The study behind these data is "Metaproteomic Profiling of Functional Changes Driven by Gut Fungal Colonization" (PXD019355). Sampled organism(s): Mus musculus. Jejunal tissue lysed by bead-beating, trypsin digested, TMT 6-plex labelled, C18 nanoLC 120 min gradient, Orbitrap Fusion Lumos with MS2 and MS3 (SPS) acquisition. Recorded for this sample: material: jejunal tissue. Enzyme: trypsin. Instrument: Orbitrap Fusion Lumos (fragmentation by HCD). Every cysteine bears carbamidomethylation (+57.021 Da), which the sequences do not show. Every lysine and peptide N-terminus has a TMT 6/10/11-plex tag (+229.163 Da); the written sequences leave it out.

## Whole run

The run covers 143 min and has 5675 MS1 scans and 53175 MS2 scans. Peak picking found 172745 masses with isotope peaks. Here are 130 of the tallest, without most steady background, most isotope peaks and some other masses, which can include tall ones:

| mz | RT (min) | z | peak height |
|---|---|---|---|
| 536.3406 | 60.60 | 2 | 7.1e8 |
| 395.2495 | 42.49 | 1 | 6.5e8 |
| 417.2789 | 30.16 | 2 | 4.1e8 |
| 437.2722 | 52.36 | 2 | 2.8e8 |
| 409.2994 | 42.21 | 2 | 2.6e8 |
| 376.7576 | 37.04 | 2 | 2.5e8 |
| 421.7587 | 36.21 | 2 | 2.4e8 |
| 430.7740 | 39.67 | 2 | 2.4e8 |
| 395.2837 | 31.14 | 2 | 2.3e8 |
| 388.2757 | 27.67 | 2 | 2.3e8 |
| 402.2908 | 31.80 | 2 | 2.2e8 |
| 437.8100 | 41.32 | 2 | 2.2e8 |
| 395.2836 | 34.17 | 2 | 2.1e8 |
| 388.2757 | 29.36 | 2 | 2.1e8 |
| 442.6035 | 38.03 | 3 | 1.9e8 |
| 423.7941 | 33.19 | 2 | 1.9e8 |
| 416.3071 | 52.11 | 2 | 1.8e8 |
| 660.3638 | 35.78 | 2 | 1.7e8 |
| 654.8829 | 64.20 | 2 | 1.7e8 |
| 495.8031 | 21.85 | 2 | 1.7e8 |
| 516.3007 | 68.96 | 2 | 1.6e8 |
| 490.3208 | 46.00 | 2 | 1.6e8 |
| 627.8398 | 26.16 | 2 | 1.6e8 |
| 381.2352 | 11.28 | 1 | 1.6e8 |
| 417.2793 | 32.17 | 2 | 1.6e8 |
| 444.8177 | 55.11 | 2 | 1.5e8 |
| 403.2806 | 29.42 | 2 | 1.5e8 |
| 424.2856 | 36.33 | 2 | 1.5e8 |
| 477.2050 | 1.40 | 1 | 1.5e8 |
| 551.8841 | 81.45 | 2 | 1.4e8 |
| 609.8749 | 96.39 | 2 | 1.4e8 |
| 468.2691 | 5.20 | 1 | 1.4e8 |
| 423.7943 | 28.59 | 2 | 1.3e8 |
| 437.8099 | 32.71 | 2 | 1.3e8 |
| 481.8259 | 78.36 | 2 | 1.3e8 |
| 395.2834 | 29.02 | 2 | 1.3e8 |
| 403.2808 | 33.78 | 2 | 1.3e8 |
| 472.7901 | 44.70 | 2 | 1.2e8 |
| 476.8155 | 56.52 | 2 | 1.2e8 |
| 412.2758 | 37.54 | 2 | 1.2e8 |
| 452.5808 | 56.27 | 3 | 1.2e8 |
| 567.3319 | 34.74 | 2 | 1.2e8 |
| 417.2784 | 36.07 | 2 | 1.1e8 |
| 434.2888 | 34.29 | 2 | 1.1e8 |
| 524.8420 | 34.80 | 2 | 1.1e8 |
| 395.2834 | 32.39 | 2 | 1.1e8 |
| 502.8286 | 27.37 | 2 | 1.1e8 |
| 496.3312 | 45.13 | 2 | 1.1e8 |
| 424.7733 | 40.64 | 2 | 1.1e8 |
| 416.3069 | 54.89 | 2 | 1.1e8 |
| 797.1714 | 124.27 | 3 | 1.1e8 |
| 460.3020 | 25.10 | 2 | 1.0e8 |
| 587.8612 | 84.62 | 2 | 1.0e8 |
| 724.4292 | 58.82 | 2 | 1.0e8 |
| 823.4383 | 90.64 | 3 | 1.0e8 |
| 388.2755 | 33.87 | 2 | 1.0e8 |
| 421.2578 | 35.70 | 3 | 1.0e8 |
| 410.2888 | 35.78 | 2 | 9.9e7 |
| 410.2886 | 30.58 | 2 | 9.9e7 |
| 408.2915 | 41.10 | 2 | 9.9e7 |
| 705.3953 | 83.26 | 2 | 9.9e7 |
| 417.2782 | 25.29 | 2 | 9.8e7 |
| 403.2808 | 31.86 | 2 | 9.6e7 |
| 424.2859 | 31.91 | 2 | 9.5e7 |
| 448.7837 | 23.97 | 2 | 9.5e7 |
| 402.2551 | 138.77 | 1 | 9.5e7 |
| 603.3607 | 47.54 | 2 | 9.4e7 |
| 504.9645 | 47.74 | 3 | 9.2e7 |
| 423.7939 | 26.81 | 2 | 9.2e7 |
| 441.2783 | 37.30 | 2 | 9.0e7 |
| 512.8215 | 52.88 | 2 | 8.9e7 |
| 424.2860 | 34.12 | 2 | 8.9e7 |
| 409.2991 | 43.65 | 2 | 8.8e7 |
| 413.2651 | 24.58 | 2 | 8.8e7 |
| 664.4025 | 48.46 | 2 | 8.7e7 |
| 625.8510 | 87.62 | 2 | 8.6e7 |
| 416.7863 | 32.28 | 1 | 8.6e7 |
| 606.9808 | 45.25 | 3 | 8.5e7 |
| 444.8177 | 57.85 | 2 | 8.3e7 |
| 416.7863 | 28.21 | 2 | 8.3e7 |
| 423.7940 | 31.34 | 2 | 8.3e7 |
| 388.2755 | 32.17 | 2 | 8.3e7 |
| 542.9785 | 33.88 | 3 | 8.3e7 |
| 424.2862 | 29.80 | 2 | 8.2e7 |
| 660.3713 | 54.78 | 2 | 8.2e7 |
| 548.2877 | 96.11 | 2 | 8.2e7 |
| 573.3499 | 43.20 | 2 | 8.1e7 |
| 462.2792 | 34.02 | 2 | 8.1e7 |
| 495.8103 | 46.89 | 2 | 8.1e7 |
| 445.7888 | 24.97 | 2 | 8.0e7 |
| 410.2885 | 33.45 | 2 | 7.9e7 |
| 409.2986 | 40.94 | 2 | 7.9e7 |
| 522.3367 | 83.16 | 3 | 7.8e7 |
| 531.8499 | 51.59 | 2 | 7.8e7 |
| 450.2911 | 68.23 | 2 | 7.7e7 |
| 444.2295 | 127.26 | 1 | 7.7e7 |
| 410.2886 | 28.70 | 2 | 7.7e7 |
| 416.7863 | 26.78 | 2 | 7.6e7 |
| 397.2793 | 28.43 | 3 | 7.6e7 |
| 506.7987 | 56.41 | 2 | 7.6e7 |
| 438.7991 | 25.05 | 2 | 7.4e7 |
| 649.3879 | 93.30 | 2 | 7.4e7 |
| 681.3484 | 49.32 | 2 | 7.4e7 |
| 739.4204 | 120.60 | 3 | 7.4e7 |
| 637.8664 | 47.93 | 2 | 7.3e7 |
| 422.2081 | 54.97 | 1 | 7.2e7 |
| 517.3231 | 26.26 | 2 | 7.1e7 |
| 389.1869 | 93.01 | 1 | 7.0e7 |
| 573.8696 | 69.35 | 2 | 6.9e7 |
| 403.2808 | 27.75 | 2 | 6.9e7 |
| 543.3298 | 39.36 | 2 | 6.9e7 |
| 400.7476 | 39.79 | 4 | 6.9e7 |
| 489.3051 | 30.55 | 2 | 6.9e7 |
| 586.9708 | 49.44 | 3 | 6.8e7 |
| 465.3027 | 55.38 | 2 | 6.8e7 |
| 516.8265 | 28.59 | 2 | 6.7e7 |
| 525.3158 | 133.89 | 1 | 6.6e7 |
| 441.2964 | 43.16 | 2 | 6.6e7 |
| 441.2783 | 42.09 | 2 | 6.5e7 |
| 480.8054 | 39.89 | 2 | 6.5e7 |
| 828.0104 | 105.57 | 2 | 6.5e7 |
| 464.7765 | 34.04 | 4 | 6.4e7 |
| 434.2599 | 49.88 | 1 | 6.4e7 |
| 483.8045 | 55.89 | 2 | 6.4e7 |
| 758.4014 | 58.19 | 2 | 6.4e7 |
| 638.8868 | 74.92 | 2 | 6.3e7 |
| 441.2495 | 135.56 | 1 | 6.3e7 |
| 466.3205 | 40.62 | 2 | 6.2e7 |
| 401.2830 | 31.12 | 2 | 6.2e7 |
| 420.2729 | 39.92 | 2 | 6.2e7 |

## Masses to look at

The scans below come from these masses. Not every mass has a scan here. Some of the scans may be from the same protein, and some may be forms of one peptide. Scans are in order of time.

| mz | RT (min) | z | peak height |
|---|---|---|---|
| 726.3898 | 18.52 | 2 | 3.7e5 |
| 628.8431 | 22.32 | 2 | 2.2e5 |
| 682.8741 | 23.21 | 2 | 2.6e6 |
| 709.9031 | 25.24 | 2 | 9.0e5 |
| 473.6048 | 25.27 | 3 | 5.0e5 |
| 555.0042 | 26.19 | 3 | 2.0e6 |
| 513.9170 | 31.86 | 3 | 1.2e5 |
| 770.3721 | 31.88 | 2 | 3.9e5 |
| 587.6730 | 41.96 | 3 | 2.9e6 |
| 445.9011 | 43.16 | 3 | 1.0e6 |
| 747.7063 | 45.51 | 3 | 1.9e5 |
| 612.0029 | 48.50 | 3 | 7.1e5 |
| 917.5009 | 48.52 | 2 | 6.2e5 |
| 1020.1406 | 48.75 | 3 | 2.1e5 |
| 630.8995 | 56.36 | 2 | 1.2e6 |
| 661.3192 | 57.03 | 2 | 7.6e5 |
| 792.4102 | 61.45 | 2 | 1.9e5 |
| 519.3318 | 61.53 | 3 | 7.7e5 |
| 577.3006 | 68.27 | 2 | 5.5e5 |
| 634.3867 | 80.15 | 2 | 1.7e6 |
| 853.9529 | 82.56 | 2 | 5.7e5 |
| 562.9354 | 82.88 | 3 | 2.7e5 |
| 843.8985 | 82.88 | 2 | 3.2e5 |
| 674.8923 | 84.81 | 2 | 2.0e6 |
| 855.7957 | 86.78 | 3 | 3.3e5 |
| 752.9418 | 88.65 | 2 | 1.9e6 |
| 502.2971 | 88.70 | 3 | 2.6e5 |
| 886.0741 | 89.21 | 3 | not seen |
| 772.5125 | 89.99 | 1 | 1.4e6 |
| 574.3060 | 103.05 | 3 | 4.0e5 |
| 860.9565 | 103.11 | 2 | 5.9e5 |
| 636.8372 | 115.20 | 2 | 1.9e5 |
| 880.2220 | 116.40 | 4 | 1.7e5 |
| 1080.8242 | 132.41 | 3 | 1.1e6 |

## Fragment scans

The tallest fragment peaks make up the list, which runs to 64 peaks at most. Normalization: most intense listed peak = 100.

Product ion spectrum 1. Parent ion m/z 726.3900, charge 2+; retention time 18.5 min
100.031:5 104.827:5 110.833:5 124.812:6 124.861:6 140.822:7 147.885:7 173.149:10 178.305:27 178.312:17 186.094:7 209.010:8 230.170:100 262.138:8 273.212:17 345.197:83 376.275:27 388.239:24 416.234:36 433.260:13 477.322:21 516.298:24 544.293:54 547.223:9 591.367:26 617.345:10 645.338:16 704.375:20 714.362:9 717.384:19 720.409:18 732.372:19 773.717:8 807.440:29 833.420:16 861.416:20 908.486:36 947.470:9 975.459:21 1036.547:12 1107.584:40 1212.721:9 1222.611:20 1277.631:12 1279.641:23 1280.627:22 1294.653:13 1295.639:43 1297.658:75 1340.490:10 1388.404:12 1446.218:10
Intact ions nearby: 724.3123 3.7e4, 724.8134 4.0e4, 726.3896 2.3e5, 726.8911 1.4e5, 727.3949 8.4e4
Suggested sequence: DAQTSENTK, probability 99%
Peak annotations: 230.170 is cleaved tag, 345.197 is b1, 376.275 is y1, 388.239 is a2, 416.234 is b2, 477.322 is y2, 516.298 is a3, 544.293 is b3, 591.367 is y3, 617.345 is a4, 645.338 is b4, 704.375 is a5, 714.362 is b5-H2O, 717.384 is p-H2O²⁺, 720.409 is y4, 732.372 is b5, 807.440 is y5, 833.420 is a6, 861.416 is b6, 908.486 is y6, 975.459 is b7, 1036.547 is y7, 1107.584 is y8

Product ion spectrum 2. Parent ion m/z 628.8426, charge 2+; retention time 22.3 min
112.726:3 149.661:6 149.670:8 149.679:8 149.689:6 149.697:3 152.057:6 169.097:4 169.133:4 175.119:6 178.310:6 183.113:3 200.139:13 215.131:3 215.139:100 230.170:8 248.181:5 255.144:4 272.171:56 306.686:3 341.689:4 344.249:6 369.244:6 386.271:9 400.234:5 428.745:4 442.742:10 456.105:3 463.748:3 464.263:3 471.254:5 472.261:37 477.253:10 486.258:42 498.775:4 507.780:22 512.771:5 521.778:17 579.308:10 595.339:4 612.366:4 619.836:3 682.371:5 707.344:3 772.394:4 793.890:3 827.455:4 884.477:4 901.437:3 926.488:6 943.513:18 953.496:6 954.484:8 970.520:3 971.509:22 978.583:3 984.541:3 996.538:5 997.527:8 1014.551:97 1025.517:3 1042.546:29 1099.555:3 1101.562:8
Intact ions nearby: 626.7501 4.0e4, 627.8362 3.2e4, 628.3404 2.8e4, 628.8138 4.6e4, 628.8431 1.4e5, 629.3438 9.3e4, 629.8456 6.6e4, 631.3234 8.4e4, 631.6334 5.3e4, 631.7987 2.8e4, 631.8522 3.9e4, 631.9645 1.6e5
Suggested sequence: RPESQGSAPV, probability 99%
Peak annotations: 215.139 is y2, 230.170 is cleaved tag, 386.271 is b1, 442.742 is b6²⁺, 477.253 is b7-H2O²⁺, 486.258 is b7²⁺, 512.771 is b8-H2O²⁺, 521.778 is b8²⁺, 595.339 is b3-NH3, 612.366 is b3, 619.836 is p-H2O²⁺, 682.371 is b4-NH3, 827.455 is b5, 884.477 is b6, 943.513 is a7, 953.496 is b7-H2O, 954.484 is b7-NH3, 971.509 is b7, 1014.551 is a8, 1025.517 is b8-NH3, 1042.546 is b8

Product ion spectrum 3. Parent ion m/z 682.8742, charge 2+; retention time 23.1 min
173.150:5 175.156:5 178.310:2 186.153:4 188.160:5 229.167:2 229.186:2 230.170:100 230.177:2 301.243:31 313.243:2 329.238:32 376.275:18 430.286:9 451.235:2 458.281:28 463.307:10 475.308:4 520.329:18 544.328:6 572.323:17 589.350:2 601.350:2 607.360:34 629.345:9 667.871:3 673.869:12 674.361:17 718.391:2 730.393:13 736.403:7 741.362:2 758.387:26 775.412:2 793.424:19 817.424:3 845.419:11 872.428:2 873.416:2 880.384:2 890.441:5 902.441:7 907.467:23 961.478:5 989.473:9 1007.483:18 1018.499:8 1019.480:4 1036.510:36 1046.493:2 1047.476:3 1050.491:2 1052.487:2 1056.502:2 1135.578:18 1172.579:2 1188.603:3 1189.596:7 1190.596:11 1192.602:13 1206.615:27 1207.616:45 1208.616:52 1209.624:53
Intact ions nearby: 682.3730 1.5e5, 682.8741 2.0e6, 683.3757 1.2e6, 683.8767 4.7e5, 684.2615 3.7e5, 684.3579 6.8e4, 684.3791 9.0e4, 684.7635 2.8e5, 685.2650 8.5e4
Suggested sequence: VENGESGSK, probability 99%
Peak annotations: 230.170 is cleaved tag, 301.243 is a1, 329.238 is b1, 376.275 is y1, 430.286 is a2, 458.281 is b2, 463.307 is y2, 520.329 is y3, 544.328 is a3, 572.323 is b3, 589.350 is y4-H2O, 601.350 is a4, 607.360 is y4, 629.345 is b4, 673.869 is p-H2O²⁺, 674.361 is p-NH3²⁺, 718.391 is y5-H2O, 730.393 is a5, 736.403 is y5, 741.362 is b5-NH3, 758.387 is b5, 775.412 is y6-H2O, 793.424 is y6, 817.424 is a6, 845.419 is b6, 890.441 is y7-NH3, 902.441 is b7, 907.467 is y7, 961.478 is a8, 989.473 is b8, 1018.499 is y8-H2O, 1019.480 is y8-NH3, 1036.510 is y8

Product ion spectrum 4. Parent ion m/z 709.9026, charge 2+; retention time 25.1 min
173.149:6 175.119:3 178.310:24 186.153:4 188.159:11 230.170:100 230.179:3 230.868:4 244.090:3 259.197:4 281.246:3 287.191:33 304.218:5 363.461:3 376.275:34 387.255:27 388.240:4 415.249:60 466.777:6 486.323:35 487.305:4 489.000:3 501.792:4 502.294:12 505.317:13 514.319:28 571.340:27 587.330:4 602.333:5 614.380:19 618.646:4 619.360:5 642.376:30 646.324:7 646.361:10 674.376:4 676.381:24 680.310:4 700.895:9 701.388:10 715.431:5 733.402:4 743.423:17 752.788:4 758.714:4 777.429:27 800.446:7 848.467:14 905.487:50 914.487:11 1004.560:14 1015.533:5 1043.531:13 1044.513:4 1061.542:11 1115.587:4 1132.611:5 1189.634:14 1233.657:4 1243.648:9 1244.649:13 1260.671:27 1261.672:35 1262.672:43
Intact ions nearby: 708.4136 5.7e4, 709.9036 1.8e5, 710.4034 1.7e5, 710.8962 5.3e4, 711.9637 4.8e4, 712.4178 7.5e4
Suggested sequence: GQVGATGNEK, probability 99%
Peak annotations: 230.170 is cleaved tag, 259.197 is a1, 287.191 is b1, 376.275 is y1, 387.255 is a2, 415.249 is b2, 486.323 is a3, 487.305 is y2-H2O, 505.317 is y2, 514.319 is b3, 571.340 is b4, 602.333 is y3-NH3, 614.380 is a5, 619.360 is y3, 642.376 is b5, 676.381 is y4, 700.895 is p-H2O²⁺, 701.388 is p-NH3²⁺, 715.431 is a6, 743.423 is b6, 777.429 is y5, 800.446 is b7, 848.467 is y6, 905.487 is y7, 914.487 is b8, 1004.560 is y8, 1015.533 is a9, 1043.531 is b9, 1115.587 is y9-NH3, 1132.611 is y9

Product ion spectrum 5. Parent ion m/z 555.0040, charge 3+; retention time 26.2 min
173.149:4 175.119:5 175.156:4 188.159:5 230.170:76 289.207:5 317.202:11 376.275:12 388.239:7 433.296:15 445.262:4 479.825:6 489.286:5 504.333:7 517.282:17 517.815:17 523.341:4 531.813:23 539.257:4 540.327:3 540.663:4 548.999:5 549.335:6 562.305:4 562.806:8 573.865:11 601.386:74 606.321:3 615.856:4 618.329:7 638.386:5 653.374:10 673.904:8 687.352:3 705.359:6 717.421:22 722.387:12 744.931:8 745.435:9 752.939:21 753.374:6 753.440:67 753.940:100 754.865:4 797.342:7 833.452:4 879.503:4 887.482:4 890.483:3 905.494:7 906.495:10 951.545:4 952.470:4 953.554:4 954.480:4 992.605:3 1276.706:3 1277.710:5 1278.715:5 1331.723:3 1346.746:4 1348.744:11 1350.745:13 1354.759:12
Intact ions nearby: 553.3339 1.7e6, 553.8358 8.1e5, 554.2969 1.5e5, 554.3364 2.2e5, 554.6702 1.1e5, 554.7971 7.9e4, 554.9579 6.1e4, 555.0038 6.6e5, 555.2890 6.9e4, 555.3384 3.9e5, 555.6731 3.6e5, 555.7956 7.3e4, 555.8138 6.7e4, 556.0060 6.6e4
Suggested sequence: SAETSKPAGK, probability 99%
Peak annotations: 230.170 is cleaved tag, 289.207 is a1, 317.202 is b1, 376.275 is y1, 388.239 is b2, 433.296 is y2, 479.825 is y5²⁺, 489.286 is a3, 504.333 is y3, 517.282 is b3, 523.341 is y6²⁺, 531.813 is b6²⁺, 548.999 is p-H2O³⁺, 549.335 is p-H2O³⁺ 13C, 573.865 is y7²⁺, 601.386 is y4, 615.856 is b8²⁺, 618.329 is b4, 638.386 is y8²⁺, 673.904 is y9²⁺, 687.352 is b5-H2O, 705.359 is b5

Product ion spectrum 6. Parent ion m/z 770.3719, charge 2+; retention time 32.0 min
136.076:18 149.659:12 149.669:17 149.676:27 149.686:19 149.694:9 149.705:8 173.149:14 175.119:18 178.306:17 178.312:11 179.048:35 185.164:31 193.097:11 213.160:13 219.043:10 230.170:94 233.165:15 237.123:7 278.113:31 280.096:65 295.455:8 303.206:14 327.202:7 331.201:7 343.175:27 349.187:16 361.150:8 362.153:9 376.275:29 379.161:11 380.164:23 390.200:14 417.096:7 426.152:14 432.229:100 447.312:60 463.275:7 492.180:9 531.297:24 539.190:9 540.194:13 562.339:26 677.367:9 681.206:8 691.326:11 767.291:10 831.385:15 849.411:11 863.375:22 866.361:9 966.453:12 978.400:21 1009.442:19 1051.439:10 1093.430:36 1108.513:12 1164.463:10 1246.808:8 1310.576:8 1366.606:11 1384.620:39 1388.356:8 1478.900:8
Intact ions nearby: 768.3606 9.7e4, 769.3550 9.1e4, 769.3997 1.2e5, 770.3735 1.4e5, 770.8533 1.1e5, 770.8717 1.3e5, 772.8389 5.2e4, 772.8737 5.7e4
Suggested sequence: SDVCGDDDAK, probability 99%
Peak annotations: 230.170 is cleaved tag, 376.275 is y1, 432.229 is b2, 447.312 is y2, 531.297 is b3, 562.339 is y3, 677.367 is y4, 691.326 is b4, 849.411 is y6, 863.375 is b6, 978.400 is b7, 1009.442 is y7, 1093.430 is b8, 1108.513 is y8, 1164.463 is b9

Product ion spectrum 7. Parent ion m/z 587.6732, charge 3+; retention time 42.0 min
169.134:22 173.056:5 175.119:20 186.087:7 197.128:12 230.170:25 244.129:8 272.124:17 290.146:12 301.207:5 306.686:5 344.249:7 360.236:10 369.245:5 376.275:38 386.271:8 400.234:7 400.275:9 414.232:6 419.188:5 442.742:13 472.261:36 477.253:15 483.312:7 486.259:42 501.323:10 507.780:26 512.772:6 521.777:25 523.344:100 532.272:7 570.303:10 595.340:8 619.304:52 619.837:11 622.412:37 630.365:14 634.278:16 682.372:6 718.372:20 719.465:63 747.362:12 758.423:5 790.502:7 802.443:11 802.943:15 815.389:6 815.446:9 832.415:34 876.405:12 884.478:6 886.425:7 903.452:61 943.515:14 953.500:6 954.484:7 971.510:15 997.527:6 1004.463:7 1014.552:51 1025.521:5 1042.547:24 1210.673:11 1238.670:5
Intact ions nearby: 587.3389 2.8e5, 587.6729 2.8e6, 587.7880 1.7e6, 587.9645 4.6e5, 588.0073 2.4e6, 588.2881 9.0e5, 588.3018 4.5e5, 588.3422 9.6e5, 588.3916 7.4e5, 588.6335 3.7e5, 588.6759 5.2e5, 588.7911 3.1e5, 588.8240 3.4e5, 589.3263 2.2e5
Compared with scan 2, the neutral mass is about 504.33 Da heavier. Recurring here: that scan's b1, b6, b6²⁺, b7, b7²⁺, b8 and b8²⁺. Shifted by that mass: scan 2's y2 to 719.465 (y4 here).
Suggested sequence: RPESQGSAPVFK, probability 99%
Peak annotations: 169.134 is int(PV-CO), 186.087 is int(QG), 197.128 is int(PV), 230.170 is cleaved tag, 306.686 is b3²⁺, 360.236 is y4²⁺, 376.275 is y1, 386.271 is b1, 414.232 is b5²⁺, 442.742 is b6²⁺, 477.253 is b7-H2O²⁺, 486.259 is b7²⁺, 512.772 is b8-H2O²⁺, 521.777 is b8²⁺, 523.344 is y2, 570.303 is b9²⁺, 595.340 is b3-NH3, 619.837 is b10²⁺, 622.412 is y3, 682.372 is b4-NH3, 719.465 is y4, 790.502 is y5, 884.478 is b6, 943.515 is a7, 953.500 is b7-H2O, 954.484 is b7-NH3, 971.510 is b7, 1014.552 is a8, 1025.521 is b8-NH3, 1042.547 is b8, 1210.673 is a10, 1238.670 is b10

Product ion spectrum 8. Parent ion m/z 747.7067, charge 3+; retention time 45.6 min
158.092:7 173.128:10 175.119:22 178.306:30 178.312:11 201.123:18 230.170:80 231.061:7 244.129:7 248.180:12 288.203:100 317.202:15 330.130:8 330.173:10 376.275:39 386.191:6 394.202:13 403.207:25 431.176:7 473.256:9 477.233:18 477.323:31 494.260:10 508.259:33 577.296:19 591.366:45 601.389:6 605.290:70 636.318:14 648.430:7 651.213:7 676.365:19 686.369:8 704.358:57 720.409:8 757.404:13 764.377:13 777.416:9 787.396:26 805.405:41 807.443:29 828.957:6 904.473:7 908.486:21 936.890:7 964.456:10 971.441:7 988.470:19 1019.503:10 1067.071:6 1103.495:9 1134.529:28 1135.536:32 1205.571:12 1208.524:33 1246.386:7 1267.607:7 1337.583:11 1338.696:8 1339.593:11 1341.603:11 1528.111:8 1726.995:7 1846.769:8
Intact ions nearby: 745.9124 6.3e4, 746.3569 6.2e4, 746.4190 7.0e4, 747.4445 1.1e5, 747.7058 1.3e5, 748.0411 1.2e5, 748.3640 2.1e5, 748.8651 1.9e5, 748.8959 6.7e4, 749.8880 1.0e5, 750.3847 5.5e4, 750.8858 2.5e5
Against scan 1, this peptide measures about 789.33 Da heavier. Shared peaks include that scan's y1, y2, y3, y4, y5 and y6. Shifted by that mass: that scan's b1 to 1134.529 (b8 here), b2 to 1205.571 (b9 here).
Suggested sequence: SCQVTVDDAQTSENTK, probability 99%
Peak annotations: 230.170 is cleaved tag, 317.202 is b1, 330.130 is int(VDD), 376.275 is y1, 431.176 is int(TVDD), 477.233 is b2, 477.323 is y2, 577.296 is a3, 591.366 is y3, 605.290 is b3, 676.365 is a4, 704.358 is b4, 720.409 is y4, 777.416 is a5, 787.396 is b5-H2O, 805.405 is b5, 807.443 is y5, 904.473 is b6, 908.486 is y6, 1019.503 is b7, 1134.529 is b8, 1135.536 is b8 13C, 1205.571 is b9

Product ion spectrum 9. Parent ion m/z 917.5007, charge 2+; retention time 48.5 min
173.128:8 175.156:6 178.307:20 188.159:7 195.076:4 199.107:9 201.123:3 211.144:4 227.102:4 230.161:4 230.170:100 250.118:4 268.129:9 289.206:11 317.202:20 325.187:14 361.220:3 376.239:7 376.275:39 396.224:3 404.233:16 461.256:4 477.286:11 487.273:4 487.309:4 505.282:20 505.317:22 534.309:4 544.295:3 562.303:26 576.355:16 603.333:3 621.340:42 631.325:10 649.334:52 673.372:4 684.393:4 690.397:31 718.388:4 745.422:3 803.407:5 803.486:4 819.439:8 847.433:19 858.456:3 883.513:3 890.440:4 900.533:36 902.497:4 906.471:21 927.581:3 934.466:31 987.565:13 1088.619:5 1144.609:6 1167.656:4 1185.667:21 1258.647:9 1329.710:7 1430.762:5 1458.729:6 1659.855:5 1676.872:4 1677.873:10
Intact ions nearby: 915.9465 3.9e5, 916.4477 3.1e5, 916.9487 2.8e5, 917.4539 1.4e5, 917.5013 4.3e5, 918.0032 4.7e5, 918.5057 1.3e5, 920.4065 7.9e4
Suggested sequence: SSTGSPTSPINAEK, probability 99%
Peak annotations: 199.107 is int(PT), 211.144 is int(PI), 230.170 is cleaved tag, 289.206 is a1, 317.202 is b1, 325.187 is int(PIN), 376.239 is a2, 376.275 is y1, 396.224 is int(PINA), 404.233 is b2, 477.286 is a3, 487.273 is b3-H2O, 487.309 is y2-H2O, 505.282 is b3, 505.317 is y2, 534.309 is a4, 544.295 is b4-H2O, 562.303 is b4, 576.355 is y3, 621.340 is a5, 631.325 is b5-H2O, 649.334 is b5, 673.372 is y4-NH3, 690.397 is y4, 803.486 is y5, 819.439 is a7, 847.433 is b7, 883.513 is y6-NH3, 900.533 is y6, 906.471 is a8, 934.466 is b8, 987.565 is y7, 1088.619 is y8, 1144.609 is b10, 1167.656 is y9-H2O, 1185.667 is y9, 1258.647 is b11, 1430.762 is y12, 1458.729 is b13

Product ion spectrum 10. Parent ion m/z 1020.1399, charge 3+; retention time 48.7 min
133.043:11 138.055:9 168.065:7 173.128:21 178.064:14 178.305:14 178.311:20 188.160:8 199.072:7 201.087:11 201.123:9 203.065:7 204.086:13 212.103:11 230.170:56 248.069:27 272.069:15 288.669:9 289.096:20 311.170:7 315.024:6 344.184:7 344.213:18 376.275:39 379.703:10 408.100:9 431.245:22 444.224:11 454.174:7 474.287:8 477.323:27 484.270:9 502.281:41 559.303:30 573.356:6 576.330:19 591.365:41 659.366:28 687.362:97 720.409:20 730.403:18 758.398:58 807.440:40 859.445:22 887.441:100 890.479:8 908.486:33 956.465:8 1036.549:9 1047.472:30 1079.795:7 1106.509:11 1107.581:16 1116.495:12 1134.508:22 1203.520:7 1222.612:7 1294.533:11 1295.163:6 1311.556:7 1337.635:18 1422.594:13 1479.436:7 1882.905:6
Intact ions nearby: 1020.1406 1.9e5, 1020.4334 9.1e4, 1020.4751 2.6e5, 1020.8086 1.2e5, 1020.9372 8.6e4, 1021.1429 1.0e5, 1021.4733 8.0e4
Against scan 8, this peptide measures about 817.30 Da heavier. The peaks in common include scan 8's y1, y2, y3, y4, y5 and y6. Shifted by that mass: that scan's b1 to 1134.508 (b9 here), b2 to 1294.533 (b10 here), b3 to 1422.594 (b11 here).
Suggested sequence: NSAGQAECSCQVTVDDAQTSENTK, probability 99%
Peak annotations: 133.043 is imm. C(cam), 173.128 is int(VT-CO), 201.087 is int(AE), 201.123 is int(VT), 230.170 is cleaved tag, 248.069 is int(CS), 289.096 is int(CQ), 344.213 is b1, 376.275 is y1, 408.100 is int(CSC), 431.245 is b2, 474.287 is a3, 477.323 is y2, 484.270 is b3-H2O, 502.281 is b3, 559.303 is b4, 573.356 is y3-H2O, 591.365 is y3, 659.366 is a5, 687.362 is b5, 720.409 is y4, 730.403 is a6, 758.398 is b6, 807.440 is y5, 859.445 is a7, 887.441 is b7, 890.479 is y6-H2O, 908.486 is y6, 1036.549 is y7, 1047.472 is b8, 1106.509 is a9, 1107.581 is y8, 1116.495 is b9-H2O, 1134.508 is b9, 1222.612 is y9, 1294.533 is b10, 1337.635 is y10, 1422.594 is b11

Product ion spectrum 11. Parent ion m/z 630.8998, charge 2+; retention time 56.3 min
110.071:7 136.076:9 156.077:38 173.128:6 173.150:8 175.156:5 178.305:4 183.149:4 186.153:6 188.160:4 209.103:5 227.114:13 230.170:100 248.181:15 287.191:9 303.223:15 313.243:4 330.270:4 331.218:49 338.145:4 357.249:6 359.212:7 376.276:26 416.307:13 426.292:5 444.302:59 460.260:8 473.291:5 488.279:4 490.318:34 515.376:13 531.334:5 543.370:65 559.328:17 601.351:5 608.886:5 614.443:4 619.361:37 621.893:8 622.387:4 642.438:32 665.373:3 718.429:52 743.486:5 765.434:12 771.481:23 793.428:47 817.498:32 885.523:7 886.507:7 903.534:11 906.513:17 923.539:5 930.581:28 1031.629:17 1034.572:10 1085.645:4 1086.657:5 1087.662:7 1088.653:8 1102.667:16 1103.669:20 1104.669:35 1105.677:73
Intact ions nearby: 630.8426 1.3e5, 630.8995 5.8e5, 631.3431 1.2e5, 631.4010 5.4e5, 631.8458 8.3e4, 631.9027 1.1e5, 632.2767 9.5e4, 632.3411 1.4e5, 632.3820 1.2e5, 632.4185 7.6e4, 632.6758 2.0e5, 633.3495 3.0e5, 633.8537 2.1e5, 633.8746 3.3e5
Suggested sequence: TLVVENK, probability 99%
Peak annotations: 230.170 is cleaved tag, 303.223 is a1, 331.218 is b1, 376.276 is y1, 416.307 is a2, 426.292 is b2-H2O, 444.302 is b2, 473.291 is y2-NH3, 490.318 is y2, 515.376 is a3, 543.370 is b3, 601.351 is y3-H2O, 614.443 is a4, 619.361 is y3, 621.893 is p-H2O²⁺, 622.387 is p-NH3²⁺, 642.438 is b4, 718.429 is y4, 743.486 is a5, 771.481 is b5, 817.498 is y5, 885.523 is b6, 930.581 is y6

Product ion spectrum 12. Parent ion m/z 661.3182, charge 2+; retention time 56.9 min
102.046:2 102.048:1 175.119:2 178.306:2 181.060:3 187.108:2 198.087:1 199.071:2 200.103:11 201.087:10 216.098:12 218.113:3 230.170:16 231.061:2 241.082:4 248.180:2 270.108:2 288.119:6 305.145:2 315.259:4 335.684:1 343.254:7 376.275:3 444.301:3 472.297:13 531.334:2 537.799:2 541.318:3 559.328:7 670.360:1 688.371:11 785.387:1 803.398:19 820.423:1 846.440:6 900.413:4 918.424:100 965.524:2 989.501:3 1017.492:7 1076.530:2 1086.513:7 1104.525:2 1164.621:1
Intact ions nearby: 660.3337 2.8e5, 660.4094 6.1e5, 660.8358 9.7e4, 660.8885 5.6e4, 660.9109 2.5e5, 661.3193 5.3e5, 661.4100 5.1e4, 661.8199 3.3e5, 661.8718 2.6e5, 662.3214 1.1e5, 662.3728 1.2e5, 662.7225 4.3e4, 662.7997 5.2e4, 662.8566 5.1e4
Suggested sequence: LESEDDVSQA, probability 99%
Peak annotations: 187.108 is int(VS), 198.087 is int(SQ-H2O), 200.103 is y2-H2O, 201.087 is y2-NH3, 216.098 is int(SQ), 218.113 is y2, 230.170 is cleaved tag, 231.061 is int(DD), 288.119 is y3-NH3, 305.145 is y3, 315.259 is a1, 343.254 is b1, 444.301 is a2, 472.297 is b2, 531.334 is a3, 541.318 is b3-H2O, 559.328 is b3, 670.360 is b4-H2O, 688.371 is b4, 785.387 is b5-H2O, 803.398 is b5, 900.413 is b6-H2O, 918.424 is b6, 989.501 is a7, 1017.492 is b7, 1076.530 is a8, 1086.513 is b8-H2O, 1104.525 is b8

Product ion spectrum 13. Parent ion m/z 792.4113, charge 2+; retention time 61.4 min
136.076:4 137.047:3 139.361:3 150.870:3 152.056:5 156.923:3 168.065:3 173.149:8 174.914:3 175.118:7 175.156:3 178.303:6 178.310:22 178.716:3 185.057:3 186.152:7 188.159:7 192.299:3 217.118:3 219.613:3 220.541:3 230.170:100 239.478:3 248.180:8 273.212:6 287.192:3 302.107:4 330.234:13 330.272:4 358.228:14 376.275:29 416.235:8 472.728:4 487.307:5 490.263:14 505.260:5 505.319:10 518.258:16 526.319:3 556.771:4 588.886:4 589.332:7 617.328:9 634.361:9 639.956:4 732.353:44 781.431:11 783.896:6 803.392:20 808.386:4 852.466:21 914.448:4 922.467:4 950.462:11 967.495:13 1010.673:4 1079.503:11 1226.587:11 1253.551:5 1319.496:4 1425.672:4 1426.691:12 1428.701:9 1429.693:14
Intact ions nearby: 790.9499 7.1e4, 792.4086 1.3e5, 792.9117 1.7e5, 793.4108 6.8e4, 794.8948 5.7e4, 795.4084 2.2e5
Suggested sequence: QCVDAFEEK, probability 99%
Peak annotations: 230.170 is cleaved tag, 330.234 is a1, 358.228 is b1, 376.275 is y1, 487.307 is y2-H2O, 490.263 is a2, 505.319 is y2, 518.258 is b2, 589.332 is a3, 617.328 is b3, 634.361 is y3, 732.353 is b4, 781.431 is y4, 783.896 is p-NH3²⁺, 803.392 is b5, 852.466 is y5, 922.467 is a6, 950.462 is b6, 967.495 is y6, 1079.503 is b7, 1226.587 is y8

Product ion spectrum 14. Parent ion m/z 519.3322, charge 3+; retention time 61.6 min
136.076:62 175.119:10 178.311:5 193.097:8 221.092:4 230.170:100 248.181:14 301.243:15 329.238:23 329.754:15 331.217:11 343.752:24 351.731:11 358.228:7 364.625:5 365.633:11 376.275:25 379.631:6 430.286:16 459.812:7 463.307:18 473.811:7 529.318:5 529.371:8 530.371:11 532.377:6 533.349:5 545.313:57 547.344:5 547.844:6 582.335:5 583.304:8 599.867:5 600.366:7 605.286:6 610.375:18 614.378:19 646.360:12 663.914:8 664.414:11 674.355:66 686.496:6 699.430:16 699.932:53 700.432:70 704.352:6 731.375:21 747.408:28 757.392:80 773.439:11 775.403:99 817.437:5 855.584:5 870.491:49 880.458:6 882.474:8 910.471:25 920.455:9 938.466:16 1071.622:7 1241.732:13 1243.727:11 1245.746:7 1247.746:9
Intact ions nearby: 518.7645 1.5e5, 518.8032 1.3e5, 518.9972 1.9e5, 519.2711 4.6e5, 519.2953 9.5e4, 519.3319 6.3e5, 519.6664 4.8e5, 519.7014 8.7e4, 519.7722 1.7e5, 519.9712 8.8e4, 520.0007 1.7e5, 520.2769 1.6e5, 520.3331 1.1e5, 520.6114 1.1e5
Suggested sequence: VKPYFSK, probability 99%
Peak annotations: 136.076 is imm. Y, 230.170 is cleaved tag, 301.243 is a1, 329.238 is b1, 343.752 is b2²⁺, 376.275 is y1, 463.307 is y2, 473.811 is b4²⁺, 547.344 is b5²⁺, 547.844 is b5²⁺ 13C, 610.375 is y3, 614.378 is y6²⁺, 686.496 is b2, 773.439 is y4, 870.491 is y5

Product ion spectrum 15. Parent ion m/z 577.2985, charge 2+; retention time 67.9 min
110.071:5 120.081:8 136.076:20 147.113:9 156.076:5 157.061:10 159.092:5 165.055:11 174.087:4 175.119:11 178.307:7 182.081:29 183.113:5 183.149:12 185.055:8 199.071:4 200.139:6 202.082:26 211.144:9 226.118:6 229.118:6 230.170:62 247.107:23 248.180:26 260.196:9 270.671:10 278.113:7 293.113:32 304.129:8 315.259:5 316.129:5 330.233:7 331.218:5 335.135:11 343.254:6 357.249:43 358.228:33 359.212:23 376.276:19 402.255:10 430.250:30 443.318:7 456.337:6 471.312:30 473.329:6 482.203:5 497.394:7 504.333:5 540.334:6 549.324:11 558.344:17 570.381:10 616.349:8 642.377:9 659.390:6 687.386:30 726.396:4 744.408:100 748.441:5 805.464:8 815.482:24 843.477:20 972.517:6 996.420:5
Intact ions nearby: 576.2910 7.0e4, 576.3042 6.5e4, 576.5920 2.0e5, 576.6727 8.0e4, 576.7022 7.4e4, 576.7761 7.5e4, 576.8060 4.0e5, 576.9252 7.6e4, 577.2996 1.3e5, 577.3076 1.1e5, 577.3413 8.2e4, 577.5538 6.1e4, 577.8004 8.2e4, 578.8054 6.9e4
Suggested sequence: QISEGVEY, probability 99%
Peak annotations: 136.076 is imm. Y, 182.081 is y1, 230.170 is cleaved tag, 293.113 is y2-H2O, 330.233 is a1, 358.228 is b1, 443.318 is a2, 471.312 is b2, 540.334 is b3-H2O, 558.344 is b3, 659.390 is a4, 687.386 is b4, 726.396 is b5-H2O, 744.408 is b5, 815.482 is a6, 843.477 is b6, 972.517 is b7

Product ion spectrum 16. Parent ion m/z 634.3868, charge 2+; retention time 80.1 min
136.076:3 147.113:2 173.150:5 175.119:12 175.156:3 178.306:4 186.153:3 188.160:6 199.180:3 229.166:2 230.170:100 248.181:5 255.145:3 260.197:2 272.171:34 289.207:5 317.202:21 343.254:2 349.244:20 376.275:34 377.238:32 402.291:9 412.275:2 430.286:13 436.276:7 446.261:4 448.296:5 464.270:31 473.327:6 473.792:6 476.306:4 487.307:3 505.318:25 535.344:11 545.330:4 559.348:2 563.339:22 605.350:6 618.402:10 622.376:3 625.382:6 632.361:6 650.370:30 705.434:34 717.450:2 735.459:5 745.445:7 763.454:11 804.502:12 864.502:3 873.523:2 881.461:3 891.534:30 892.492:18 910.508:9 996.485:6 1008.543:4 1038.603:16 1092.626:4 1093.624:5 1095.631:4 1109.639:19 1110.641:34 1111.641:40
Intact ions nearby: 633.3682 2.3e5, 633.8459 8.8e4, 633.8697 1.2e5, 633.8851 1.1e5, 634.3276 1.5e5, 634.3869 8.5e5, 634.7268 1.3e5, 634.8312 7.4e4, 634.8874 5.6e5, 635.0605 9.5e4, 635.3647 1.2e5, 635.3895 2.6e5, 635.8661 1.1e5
Suggested sequence: FSVSIEK, probability 99%
Peak annotations: 230.170 is cleaved tag, 349.244 is a1, 376.275 is y1, 377.238 is b1, 436.276 is a2, 446.261 is b2-H2O, 464.270 is b2, 487.307 is y2-H2O, 505.318 is y2, 535.344 is a3, 545.330 is b3-H2O, 563.339 is b3, 618.402 is y3, 622.376 is a4, 625.382 is p-H2O²⁺, 632.361 is b4-H2O, 650.370 is b4, 705.434 is y4, 735.459 is a5, 745.445 is b5-H2O, 763.454 is b5, 804.502 is y5, 864.502 is a6, 873.523 is y6-H2O, 891.534 is y6, 892.492 is b6

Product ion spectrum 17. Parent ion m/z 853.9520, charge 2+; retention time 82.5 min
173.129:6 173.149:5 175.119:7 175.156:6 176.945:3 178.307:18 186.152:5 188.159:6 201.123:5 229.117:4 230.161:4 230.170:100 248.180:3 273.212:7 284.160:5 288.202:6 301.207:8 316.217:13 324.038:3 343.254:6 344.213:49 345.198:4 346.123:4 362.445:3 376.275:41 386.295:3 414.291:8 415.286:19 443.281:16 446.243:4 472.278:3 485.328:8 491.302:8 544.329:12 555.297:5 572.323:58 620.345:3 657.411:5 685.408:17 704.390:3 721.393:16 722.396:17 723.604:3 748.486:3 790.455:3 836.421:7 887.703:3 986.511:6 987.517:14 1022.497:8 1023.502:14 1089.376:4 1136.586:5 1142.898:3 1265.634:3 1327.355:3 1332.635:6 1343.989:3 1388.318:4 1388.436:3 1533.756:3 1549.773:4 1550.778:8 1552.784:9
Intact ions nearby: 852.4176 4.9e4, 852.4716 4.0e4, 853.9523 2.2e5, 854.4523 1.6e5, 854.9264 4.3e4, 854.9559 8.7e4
Suggested sequence: NVEIWDTEDK, probability 99%
Peak annotations: 201.123 is int(VE-CO), 229.117 is int(VE), 230.170 is cleaved tag, 316.217 is a1, 344.213 is b1, 346.123 is int(DTE), 376.275 is y1, 415.286 is a2, 443.281 is b2, 491.302 is y2, 544.329 is a3, 555.297 is b3-NH3, 572.323 is b3, 620.345 is y3, 657.411 is a4, 685.408 is b4, 721.393 is y4, 836.421 is y5, 986.511 is b6, 1022.497 is y6

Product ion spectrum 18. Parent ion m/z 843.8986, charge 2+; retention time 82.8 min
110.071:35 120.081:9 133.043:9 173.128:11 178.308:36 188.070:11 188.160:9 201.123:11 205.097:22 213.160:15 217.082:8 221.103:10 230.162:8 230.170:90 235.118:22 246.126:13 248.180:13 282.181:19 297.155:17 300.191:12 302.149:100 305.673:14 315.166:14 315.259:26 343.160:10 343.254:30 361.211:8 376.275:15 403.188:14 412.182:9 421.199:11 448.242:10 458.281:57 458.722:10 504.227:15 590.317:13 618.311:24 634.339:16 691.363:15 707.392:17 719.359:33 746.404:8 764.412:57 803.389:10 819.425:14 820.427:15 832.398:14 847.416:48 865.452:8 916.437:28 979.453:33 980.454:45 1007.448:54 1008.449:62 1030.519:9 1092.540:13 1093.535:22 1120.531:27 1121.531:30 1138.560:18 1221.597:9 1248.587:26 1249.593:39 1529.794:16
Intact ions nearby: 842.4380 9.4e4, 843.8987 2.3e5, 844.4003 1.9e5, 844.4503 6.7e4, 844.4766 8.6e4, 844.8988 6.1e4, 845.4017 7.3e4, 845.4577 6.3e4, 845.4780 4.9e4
Suggested sequence: LDCTQCLQHPW, probability 99%
Peak annotations: 110.071 is imm. H, 133.043 is imm. C(cam), 205.097 is y1, 230.170 is cleaved tag, 302.149 is y2, 315.259 is a1, 343.254 is b1, 412.182 is y6-NH3²⁺, 421.199 is y3-H2O, 458.281 is b2, 590.317 is a3, 618.311 is b3, 691.363 is a4, 719.359 is b4, 819.425 is a5, 820.427 is a5 13C, 847.416 is b5, 979.453 is a6, 1007.448 is b6, 1008.449 is b6 13C, 1092.540 is a7, 1120.531 is b7, 1121.531 is b7 13C, 1248.587 is b8, 1249.593 is b8 13C

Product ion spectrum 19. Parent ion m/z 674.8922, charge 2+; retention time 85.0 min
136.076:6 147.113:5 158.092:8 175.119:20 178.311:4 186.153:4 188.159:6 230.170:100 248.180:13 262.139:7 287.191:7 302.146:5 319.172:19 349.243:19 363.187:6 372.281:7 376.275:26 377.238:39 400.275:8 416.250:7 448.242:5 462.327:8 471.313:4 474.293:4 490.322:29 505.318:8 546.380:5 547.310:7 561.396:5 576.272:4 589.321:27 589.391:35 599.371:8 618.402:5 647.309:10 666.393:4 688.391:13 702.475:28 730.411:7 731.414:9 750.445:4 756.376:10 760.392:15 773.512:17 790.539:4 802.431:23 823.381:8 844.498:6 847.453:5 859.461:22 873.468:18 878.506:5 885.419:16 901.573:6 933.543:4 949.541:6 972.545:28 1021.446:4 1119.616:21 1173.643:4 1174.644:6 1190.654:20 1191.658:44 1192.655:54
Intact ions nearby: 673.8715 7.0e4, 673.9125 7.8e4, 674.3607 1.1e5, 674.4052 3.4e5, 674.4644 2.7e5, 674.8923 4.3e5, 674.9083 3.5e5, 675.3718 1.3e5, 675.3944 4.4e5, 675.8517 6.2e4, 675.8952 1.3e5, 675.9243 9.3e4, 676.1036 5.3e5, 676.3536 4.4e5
Suggested sequence: FIVLAQEGSR, probability 99%
Peak annotations: 158.092 is y1-NH3, 175.119 is y1, 230.170 is cleaved tag, 302.146 is y3-NH3, 319.172 is y3, 349.243 is a1, 377.238 is b1, 462.327 is a2, 490.322 is b2, 561.396 is a3, 576.272 is y5, 589.391 is b3, 647.309 is y6, 702.475 is b4, 760.392 is y7, 773.512 is b5, 859.461 is y8, 901.573 is b6, 972.545 is y9

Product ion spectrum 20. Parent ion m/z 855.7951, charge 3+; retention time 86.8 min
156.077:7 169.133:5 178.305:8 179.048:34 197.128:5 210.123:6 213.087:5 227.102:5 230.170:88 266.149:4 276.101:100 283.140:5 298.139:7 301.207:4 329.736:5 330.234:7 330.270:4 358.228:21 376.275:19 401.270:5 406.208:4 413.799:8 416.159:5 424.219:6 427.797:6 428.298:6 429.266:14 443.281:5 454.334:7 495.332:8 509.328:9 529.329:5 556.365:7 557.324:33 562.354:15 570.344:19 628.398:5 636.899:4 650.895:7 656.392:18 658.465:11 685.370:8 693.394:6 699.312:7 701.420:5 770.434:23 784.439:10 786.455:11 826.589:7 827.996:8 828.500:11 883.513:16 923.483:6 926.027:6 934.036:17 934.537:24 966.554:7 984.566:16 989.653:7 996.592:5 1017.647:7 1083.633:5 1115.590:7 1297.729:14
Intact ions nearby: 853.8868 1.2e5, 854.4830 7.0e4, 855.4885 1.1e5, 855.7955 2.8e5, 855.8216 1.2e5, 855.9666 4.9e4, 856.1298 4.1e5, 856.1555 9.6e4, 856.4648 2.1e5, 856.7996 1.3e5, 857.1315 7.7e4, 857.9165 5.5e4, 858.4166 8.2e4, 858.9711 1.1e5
Suggested sequence: QAQVNLTVVDKPDPPAGTPC, probability 99%
Peak annotations: 179.048 is y1, 213.087 is int(PD), 230.170 is cleaved tag, 266.149 is int(PPA), 276.101 is y2, 330.234 is a1, 358.228 is b1, 401.270 is a2, 416.159 is y4-H2O, 424.219 is int(PPAGT), 429.266 is b2, 529.329 is a3, 557.324 is b3, 570.344 is int(DKP), 628.398 is a4, 656.392 is b4, 685.370 is int(DKPD), 699.312 is y7, 770.434 is b5, 827.996 is b11²⁺, 828.500 is b11²⁺ 13C, 883.513 is b6, 934.036 is b13²⁺, 934.537 is b13²⁺ 13C, 966.554 is b7-H2O, 984.566 is b7, 1083.633 is b8, 1297.729 is b10

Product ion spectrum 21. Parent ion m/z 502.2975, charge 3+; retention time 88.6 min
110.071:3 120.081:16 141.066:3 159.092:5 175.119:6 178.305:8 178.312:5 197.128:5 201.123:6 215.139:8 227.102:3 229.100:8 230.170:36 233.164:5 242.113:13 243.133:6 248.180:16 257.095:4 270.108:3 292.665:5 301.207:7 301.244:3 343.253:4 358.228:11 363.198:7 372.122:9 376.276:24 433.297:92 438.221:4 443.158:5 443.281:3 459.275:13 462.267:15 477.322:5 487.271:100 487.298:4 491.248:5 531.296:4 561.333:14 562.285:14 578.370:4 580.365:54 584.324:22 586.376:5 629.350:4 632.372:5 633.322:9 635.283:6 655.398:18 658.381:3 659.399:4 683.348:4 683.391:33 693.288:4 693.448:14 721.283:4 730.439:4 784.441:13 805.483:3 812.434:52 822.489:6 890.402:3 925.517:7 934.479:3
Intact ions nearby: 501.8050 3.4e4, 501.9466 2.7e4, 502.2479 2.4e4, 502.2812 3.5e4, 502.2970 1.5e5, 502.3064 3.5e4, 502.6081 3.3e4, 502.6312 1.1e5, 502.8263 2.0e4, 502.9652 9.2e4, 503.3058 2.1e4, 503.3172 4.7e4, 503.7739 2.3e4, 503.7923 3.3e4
Suggested sequence: AGEPVELFGK, probability 99%
Peak annotations: 120.081 is imm. F, 197.128 is int(PV), 215.139 is int(EL-CO), 227.102 is int(EP), 230.170 is cleaved tag, 243.133 is int(EL), 301.207 is b1, 358.228 is b2, 376.276 is y1, 433.297 is y2, 459.275 is a3, 487.271 is b3, 580.365 is y3, 584.324 is b4, 655.398 is a5, 683.391 is b5, 693.448 is y4, 784.441 is a6, 812.434 is b6, 822.489 is y5, 925.517 is b7

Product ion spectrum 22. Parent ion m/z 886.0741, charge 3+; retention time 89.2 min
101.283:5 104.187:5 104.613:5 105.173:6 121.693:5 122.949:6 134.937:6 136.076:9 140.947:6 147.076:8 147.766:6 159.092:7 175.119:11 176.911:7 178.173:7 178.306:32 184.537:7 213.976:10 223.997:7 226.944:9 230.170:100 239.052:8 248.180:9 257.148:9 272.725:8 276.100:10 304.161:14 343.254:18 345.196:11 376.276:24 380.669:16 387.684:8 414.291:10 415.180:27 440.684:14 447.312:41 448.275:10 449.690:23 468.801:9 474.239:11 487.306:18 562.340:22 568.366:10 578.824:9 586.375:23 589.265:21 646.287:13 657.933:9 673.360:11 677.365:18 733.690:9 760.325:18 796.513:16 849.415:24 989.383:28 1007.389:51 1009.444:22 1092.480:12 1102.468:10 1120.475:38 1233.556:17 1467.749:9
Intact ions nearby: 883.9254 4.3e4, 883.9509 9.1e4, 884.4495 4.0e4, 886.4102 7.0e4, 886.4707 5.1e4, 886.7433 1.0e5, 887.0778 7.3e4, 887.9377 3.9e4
Compared with scan 6, this peptide measures about 1116.47 Da heavier. Recurring here: that scan's y1, y2, y3, y4, y6 and y7.
Suggested sequence: DEDGNCSLIISDVCGDDDAK, probability 99%
Peak annotations: 230.170 is cleaved tag, 345.196 is b1, 376.276 is y1, 447.312 is y2, 474.239 is b2, 562.340 is y3, 589.265 is b3, 646.287 is b4, 677.365 is y4, 760.325 is b5, 849.415 is y6, 989.383 is b7-H2O, 1007.389 is b7, 1009.444 is y7, 1092.480 is a8, 1102.468 is b8-H2O, 1120.475 is b8, 1233.556 is b9

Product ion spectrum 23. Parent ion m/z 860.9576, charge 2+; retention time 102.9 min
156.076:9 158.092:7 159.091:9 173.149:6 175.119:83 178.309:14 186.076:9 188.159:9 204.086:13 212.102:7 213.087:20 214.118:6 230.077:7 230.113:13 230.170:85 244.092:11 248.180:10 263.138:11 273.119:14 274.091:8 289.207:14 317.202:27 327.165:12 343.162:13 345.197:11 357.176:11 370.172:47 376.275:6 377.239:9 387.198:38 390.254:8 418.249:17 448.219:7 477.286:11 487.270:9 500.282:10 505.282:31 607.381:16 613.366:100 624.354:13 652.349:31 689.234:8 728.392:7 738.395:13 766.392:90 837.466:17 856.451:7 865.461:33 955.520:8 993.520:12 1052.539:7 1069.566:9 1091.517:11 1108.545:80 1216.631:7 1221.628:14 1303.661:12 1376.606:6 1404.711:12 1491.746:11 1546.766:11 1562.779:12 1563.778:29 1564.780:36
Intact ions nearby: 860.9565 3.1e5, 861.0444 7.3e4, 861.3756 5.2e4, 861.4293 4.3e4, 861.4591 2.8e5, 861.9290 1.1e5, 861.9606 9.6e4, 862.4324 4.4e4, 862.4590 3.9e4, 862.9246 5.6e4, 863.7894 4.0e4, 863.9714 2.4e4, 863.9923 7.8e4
Suggested sequence: STSFNVQDLLPDR, probability 99%
Peak annotations: 158.092 is y1-NH3, 175.119 is y1, 213.087 is int(PD), 214.118 is int(NV), 230.170 is cleaved tag, 244.092 is int(QD), 273.119 is y2-NH3, 289.207 is a1, 317.202 is b1, 343.162 is int(VQD), 357.176 is int(QDL), 370.172 is y3-NH3, 387.198 is y3, 390.254 is a2, 418.249 is b2, 448.219 is int(SFNV), 477.286 is a3, 487.270 is b3-H2O, 500.282 is y4, 505.282 is b3, 613.366 is y5, 624.354 is a4, 652.349 is b4, 728.392 is y6, 738.395 is a5, 766.392 is b5, 837.466 is a6, 856.451 is y7, 865.461 is b6, 955.520 is y8, 993.520 is b7, 1052.539 is y9-NH3, 1069.566 is y9, 1091.517 is b8-NH3, 1108.545 is b8, 1216.631 is y10, 1221.628 is b9, 1303.661 is y11, 1404.711 is y12

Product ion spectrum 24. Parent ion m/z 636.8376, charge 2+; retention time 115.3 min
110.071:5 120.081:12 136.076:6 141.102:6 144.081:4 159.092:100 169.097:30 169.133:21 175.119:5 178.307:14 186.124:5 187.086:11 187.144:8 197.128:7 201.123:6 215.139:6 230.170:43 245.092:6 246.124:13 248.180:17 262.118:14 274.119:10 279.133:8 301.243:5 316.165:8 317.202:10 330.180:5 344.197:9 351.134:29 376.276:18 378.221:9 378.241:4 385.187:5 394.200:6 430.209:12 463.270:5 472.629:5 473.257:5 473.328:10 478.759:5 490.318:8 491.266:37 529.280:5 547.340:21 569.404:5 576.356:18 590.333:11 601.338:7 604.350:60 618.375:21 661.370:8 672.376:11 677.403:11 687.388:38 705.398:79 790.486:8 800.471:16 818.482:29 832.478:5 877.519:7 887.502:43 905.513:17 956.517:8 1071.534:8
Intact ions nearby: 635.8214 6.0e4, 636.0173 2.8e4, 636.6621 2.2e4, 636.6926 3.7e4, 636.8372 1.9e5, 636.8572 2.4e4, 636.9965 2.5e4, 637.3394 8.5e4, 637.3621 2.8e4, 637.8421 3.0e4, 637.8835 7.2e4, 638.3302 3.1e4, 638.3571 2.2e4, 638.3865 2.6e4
Suggested sequence: SSSLTLSWY, probability 99%
Peak annotations: 136.076 is imm. Y, 159.092 is imm. W, 187.144 is int(LT-CO), 197.128 is int(LT-H2O), 201.123 is int(SL), 215.139 is int(LT), 230.170 is cleaved tag, 246.124 is int(SW-CO), 274.119 is int(SW), 317.202 is b1, 463.270 is a3, 473.257 is b3-H2O, 491.266 is b3, 576.356 is a4, 604.350 is b4, 677.403 is a5, 687.388 is b5-H2O, 705.398 is b5, 790.486 is a6, 800.471 is b6-H2O, 818.482 is b6, 877.519 is a7, 887.502 is b7-H2O, 905.513 is b7

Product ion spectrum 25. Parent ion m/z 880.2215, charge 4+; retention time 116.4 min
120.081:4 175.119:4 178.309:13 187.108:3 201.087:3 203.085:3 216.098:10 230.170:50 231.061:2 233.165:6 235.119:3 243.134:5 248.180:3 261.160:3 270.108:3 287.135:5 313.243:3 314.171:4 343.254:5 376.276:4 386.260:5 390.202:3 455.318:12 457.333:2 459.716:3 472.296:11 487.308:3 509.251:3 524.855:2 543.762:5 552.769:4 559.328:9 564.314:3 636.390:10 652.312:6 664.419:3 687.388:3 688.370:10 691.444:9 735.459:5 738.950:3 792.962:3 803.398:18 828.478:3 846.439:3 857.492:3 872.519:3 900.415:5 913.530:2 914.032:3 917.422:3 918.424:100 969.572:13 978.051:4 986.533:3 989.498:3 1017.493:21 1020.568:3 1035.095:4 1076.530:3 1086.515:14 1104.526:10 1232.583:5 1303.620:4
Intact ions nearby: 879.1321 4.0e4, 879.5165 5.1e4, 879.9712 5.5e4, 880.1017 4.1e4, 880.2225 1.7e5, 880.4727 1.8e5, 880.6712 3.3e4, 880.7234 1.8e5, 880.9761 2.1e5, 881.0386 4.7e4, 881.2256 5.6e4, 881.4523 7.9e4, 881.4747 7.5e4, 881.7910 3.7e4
Compared with scan 12, this peptide measures about 2196.24 Da heavier. The peaks in common include that scan's b1, b2, b3, b4, b5, b6, b7 and b8.
Suggested sequence: LESEDDVSQAFLEAVAEEKPHVKPY, probability 99%
Peak annotations: 120.081 is imm. F, 187.108 is int(VS), 201.087 is int(EA), 216.098 is int(SQ), 230.170 is cleaved tag, 231.061 is int(DD), 233.165 is int(FL-CO), 235.119 is int(PH), 243.134 is int(LE), 261.160 is int(FL), 287.135 is int(SQA), 314.171 is int(LEA), 343.254 is b1, 390.202 is int(FLE), 455.318 is int(KP), 457.333 is int(VK), 472.296 is b2, 487.308 is int(EK), 559.328 is b3, 636.390 is y3, 687.388 is int(AEEK), 688.370 is b4, 691.444 is int(KPHV), 735.459 is y4, 792.962 is y9²⁺, 803.398 is b5, 828.478 is y10²⁺, 872.519 is y5, 900.415 is b6-H2O, 913.530 is y12²⁺, 914.032 is y12²⁺ 13C, 918.424 is b6, 969.572 is y6, 978.051 is y13²⁺, 989.498 is a7, 1017.493 is b7, 1076.530 is a8, 1086.515 is b8-H2O, 1104.526 is b8, 1232.583 is b9, 1303.620 is b10

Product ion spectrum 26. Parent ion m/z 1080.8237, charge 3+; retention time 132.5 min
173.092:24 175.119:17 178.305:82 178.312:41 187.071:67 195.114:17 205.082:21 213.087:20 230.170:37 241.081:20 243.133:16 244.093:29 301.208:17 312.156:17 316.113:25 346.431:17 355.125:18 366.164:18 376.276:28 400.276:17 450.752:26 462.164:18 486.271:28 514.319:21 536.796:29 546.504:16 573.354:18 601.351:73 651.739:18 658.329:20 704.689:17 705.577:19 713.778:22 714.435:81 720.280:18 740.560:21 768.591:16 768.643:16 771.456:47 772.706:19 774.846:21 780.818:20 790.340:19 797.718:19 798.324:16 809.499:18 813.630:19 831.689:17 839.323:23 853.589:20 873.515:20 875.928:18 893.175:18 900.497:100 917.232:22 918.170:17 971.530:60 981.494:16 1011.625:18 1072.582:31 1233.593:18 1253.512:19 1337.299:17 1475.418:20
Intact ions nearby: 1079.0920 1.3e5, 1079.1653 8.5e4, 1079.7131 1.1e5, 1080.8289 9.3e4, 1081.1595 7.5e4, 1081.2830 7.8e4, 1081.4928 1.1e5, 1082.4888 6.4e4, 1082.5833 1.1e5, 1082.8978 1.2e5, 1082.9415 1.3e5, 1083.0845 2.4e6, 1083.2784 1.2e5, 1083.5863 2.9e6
Suggested sequence: AVNSLGEATCTAELIVETMEEGEGEEGGE, probability 90%
Peak annotations: 187.071 is y2-H2O, 205.082 is y2, 230.170 is cleaved tag, 244.093 is y3-H2O, 301.208 is b1, 316.113 is int(EEG), 400.276 is b2, 462.164 is int(EATC), 514.319 is b3, 573.354 is a4, 601.351 is b4, 714.435 is b5, 771.456 is b6, 900.497 is b7, 971.530 is b8, 1072.582 is b9

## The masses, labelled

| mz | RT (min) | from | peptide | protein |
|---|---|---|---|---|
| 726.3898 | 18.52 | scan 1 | DAQTSENTK | Mylk |
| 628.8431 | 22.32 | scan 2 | RPESQGSAPV | Mylk |
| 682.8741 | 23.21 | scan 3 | VENGESGSK | Mylk |
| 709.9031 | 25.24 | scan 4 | GQVGATGNEK | Mylk |
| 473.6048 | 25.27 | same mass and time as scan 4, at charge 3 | GQVGATGNEK | Mylk |
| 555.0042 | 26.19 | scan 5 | SAETSKPAGK | Mylk |
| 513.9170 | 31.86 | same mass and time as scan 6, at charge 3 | SDVCGDDDAK | Mylk |
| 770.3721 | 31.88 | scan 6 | SDVCGDDDAK | Mylk |
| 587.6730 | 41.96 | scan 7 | RPESQGSAPVFK | Mylk |
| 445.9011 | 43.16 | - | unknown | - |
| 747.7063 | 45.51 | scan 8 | SCQVTVDDAQTSENTK | Mylk |
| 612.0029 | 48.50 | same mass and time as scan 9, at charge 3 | SSTGSPTSPINAEK | Mylk |
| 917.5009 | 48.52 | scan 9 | SSTGSPTSPINAEK | Mylk |
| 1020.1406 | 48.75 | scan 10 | NSAGQAECSCQVTVDDAQTSENTK | Mylk |
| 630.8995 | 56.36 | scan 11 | TLVVENK | Mylk |
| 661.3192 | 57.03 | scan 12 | LESEDDVSQA | Mylk |
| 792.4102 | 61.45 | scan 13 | QCVDAFEEK | Mylk |
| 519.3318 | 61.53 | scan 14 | VKPYFSK | Mylk |
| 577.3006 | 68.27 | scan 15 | QISEGVEY | Mylk |
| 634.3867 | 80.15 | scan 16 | FSVSIEK | Mylk |
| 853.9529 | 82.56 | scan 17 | NVEIWDTEDK | Mylk |
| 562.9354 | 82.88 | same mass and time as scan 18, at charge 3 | LDCTQCLQHPW | Mylk |
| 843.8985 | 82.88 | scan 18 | LDCTQCLQHPW | Mylk |
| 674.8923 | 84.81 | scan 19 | FIVLAQEGSR | Mylk |
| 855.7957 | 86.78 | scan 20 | QAQVNLTVVDKPDPPAGTPC | Mylk |
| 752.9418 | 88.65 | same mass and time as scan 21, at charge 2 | AGEPVELFGK | Mylk |
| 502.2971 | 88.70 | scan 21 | AGEPVELFGK | Mylk |
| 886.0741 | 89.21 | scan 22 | DEDGNCSLIISDVCGDDDAK | Mylk |
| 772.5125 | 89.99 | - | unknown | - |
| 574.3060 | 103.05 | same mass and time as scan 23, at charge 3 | STSFNVQDLLPDR | Mylk |
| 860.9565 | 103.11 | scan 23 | STSFNVQDLLPDR | Mylk |
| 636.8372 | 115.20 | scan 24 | SSSLTLSWY | Mylk |
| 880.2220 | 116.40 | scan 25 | LESEDDVSQAFLEAVAEEKPHVKPY | Mylk |
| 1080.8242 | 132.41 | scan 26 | AVNSLGEATCTAELIVETMEEGEGEEGGE | Mylk |

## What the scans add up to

- Scans 1, 2, 3, 4, 5, 6, 7, 8, 9, 10, 11, 12, 13, 14, 15, 16, 17, 18, 19, 20, 21, 22, 23, 24, 25 and 26: 26 peptides of Myosin light chain kinase, smooth muscle (Mylk, Q6PDN3). These scans cover residues 1078-1087, 1102-1123, 1165-1181, 1196-1219, 1273-1282, 1308-1316, 1331-1337, 1342-1361, 1367-1375, 1389-1398, 1408-1420, 1545-1553, 1590-1597, 1730-1740, 1794-1835, 1882-1901 and 1906-1934 of its 1941 residues.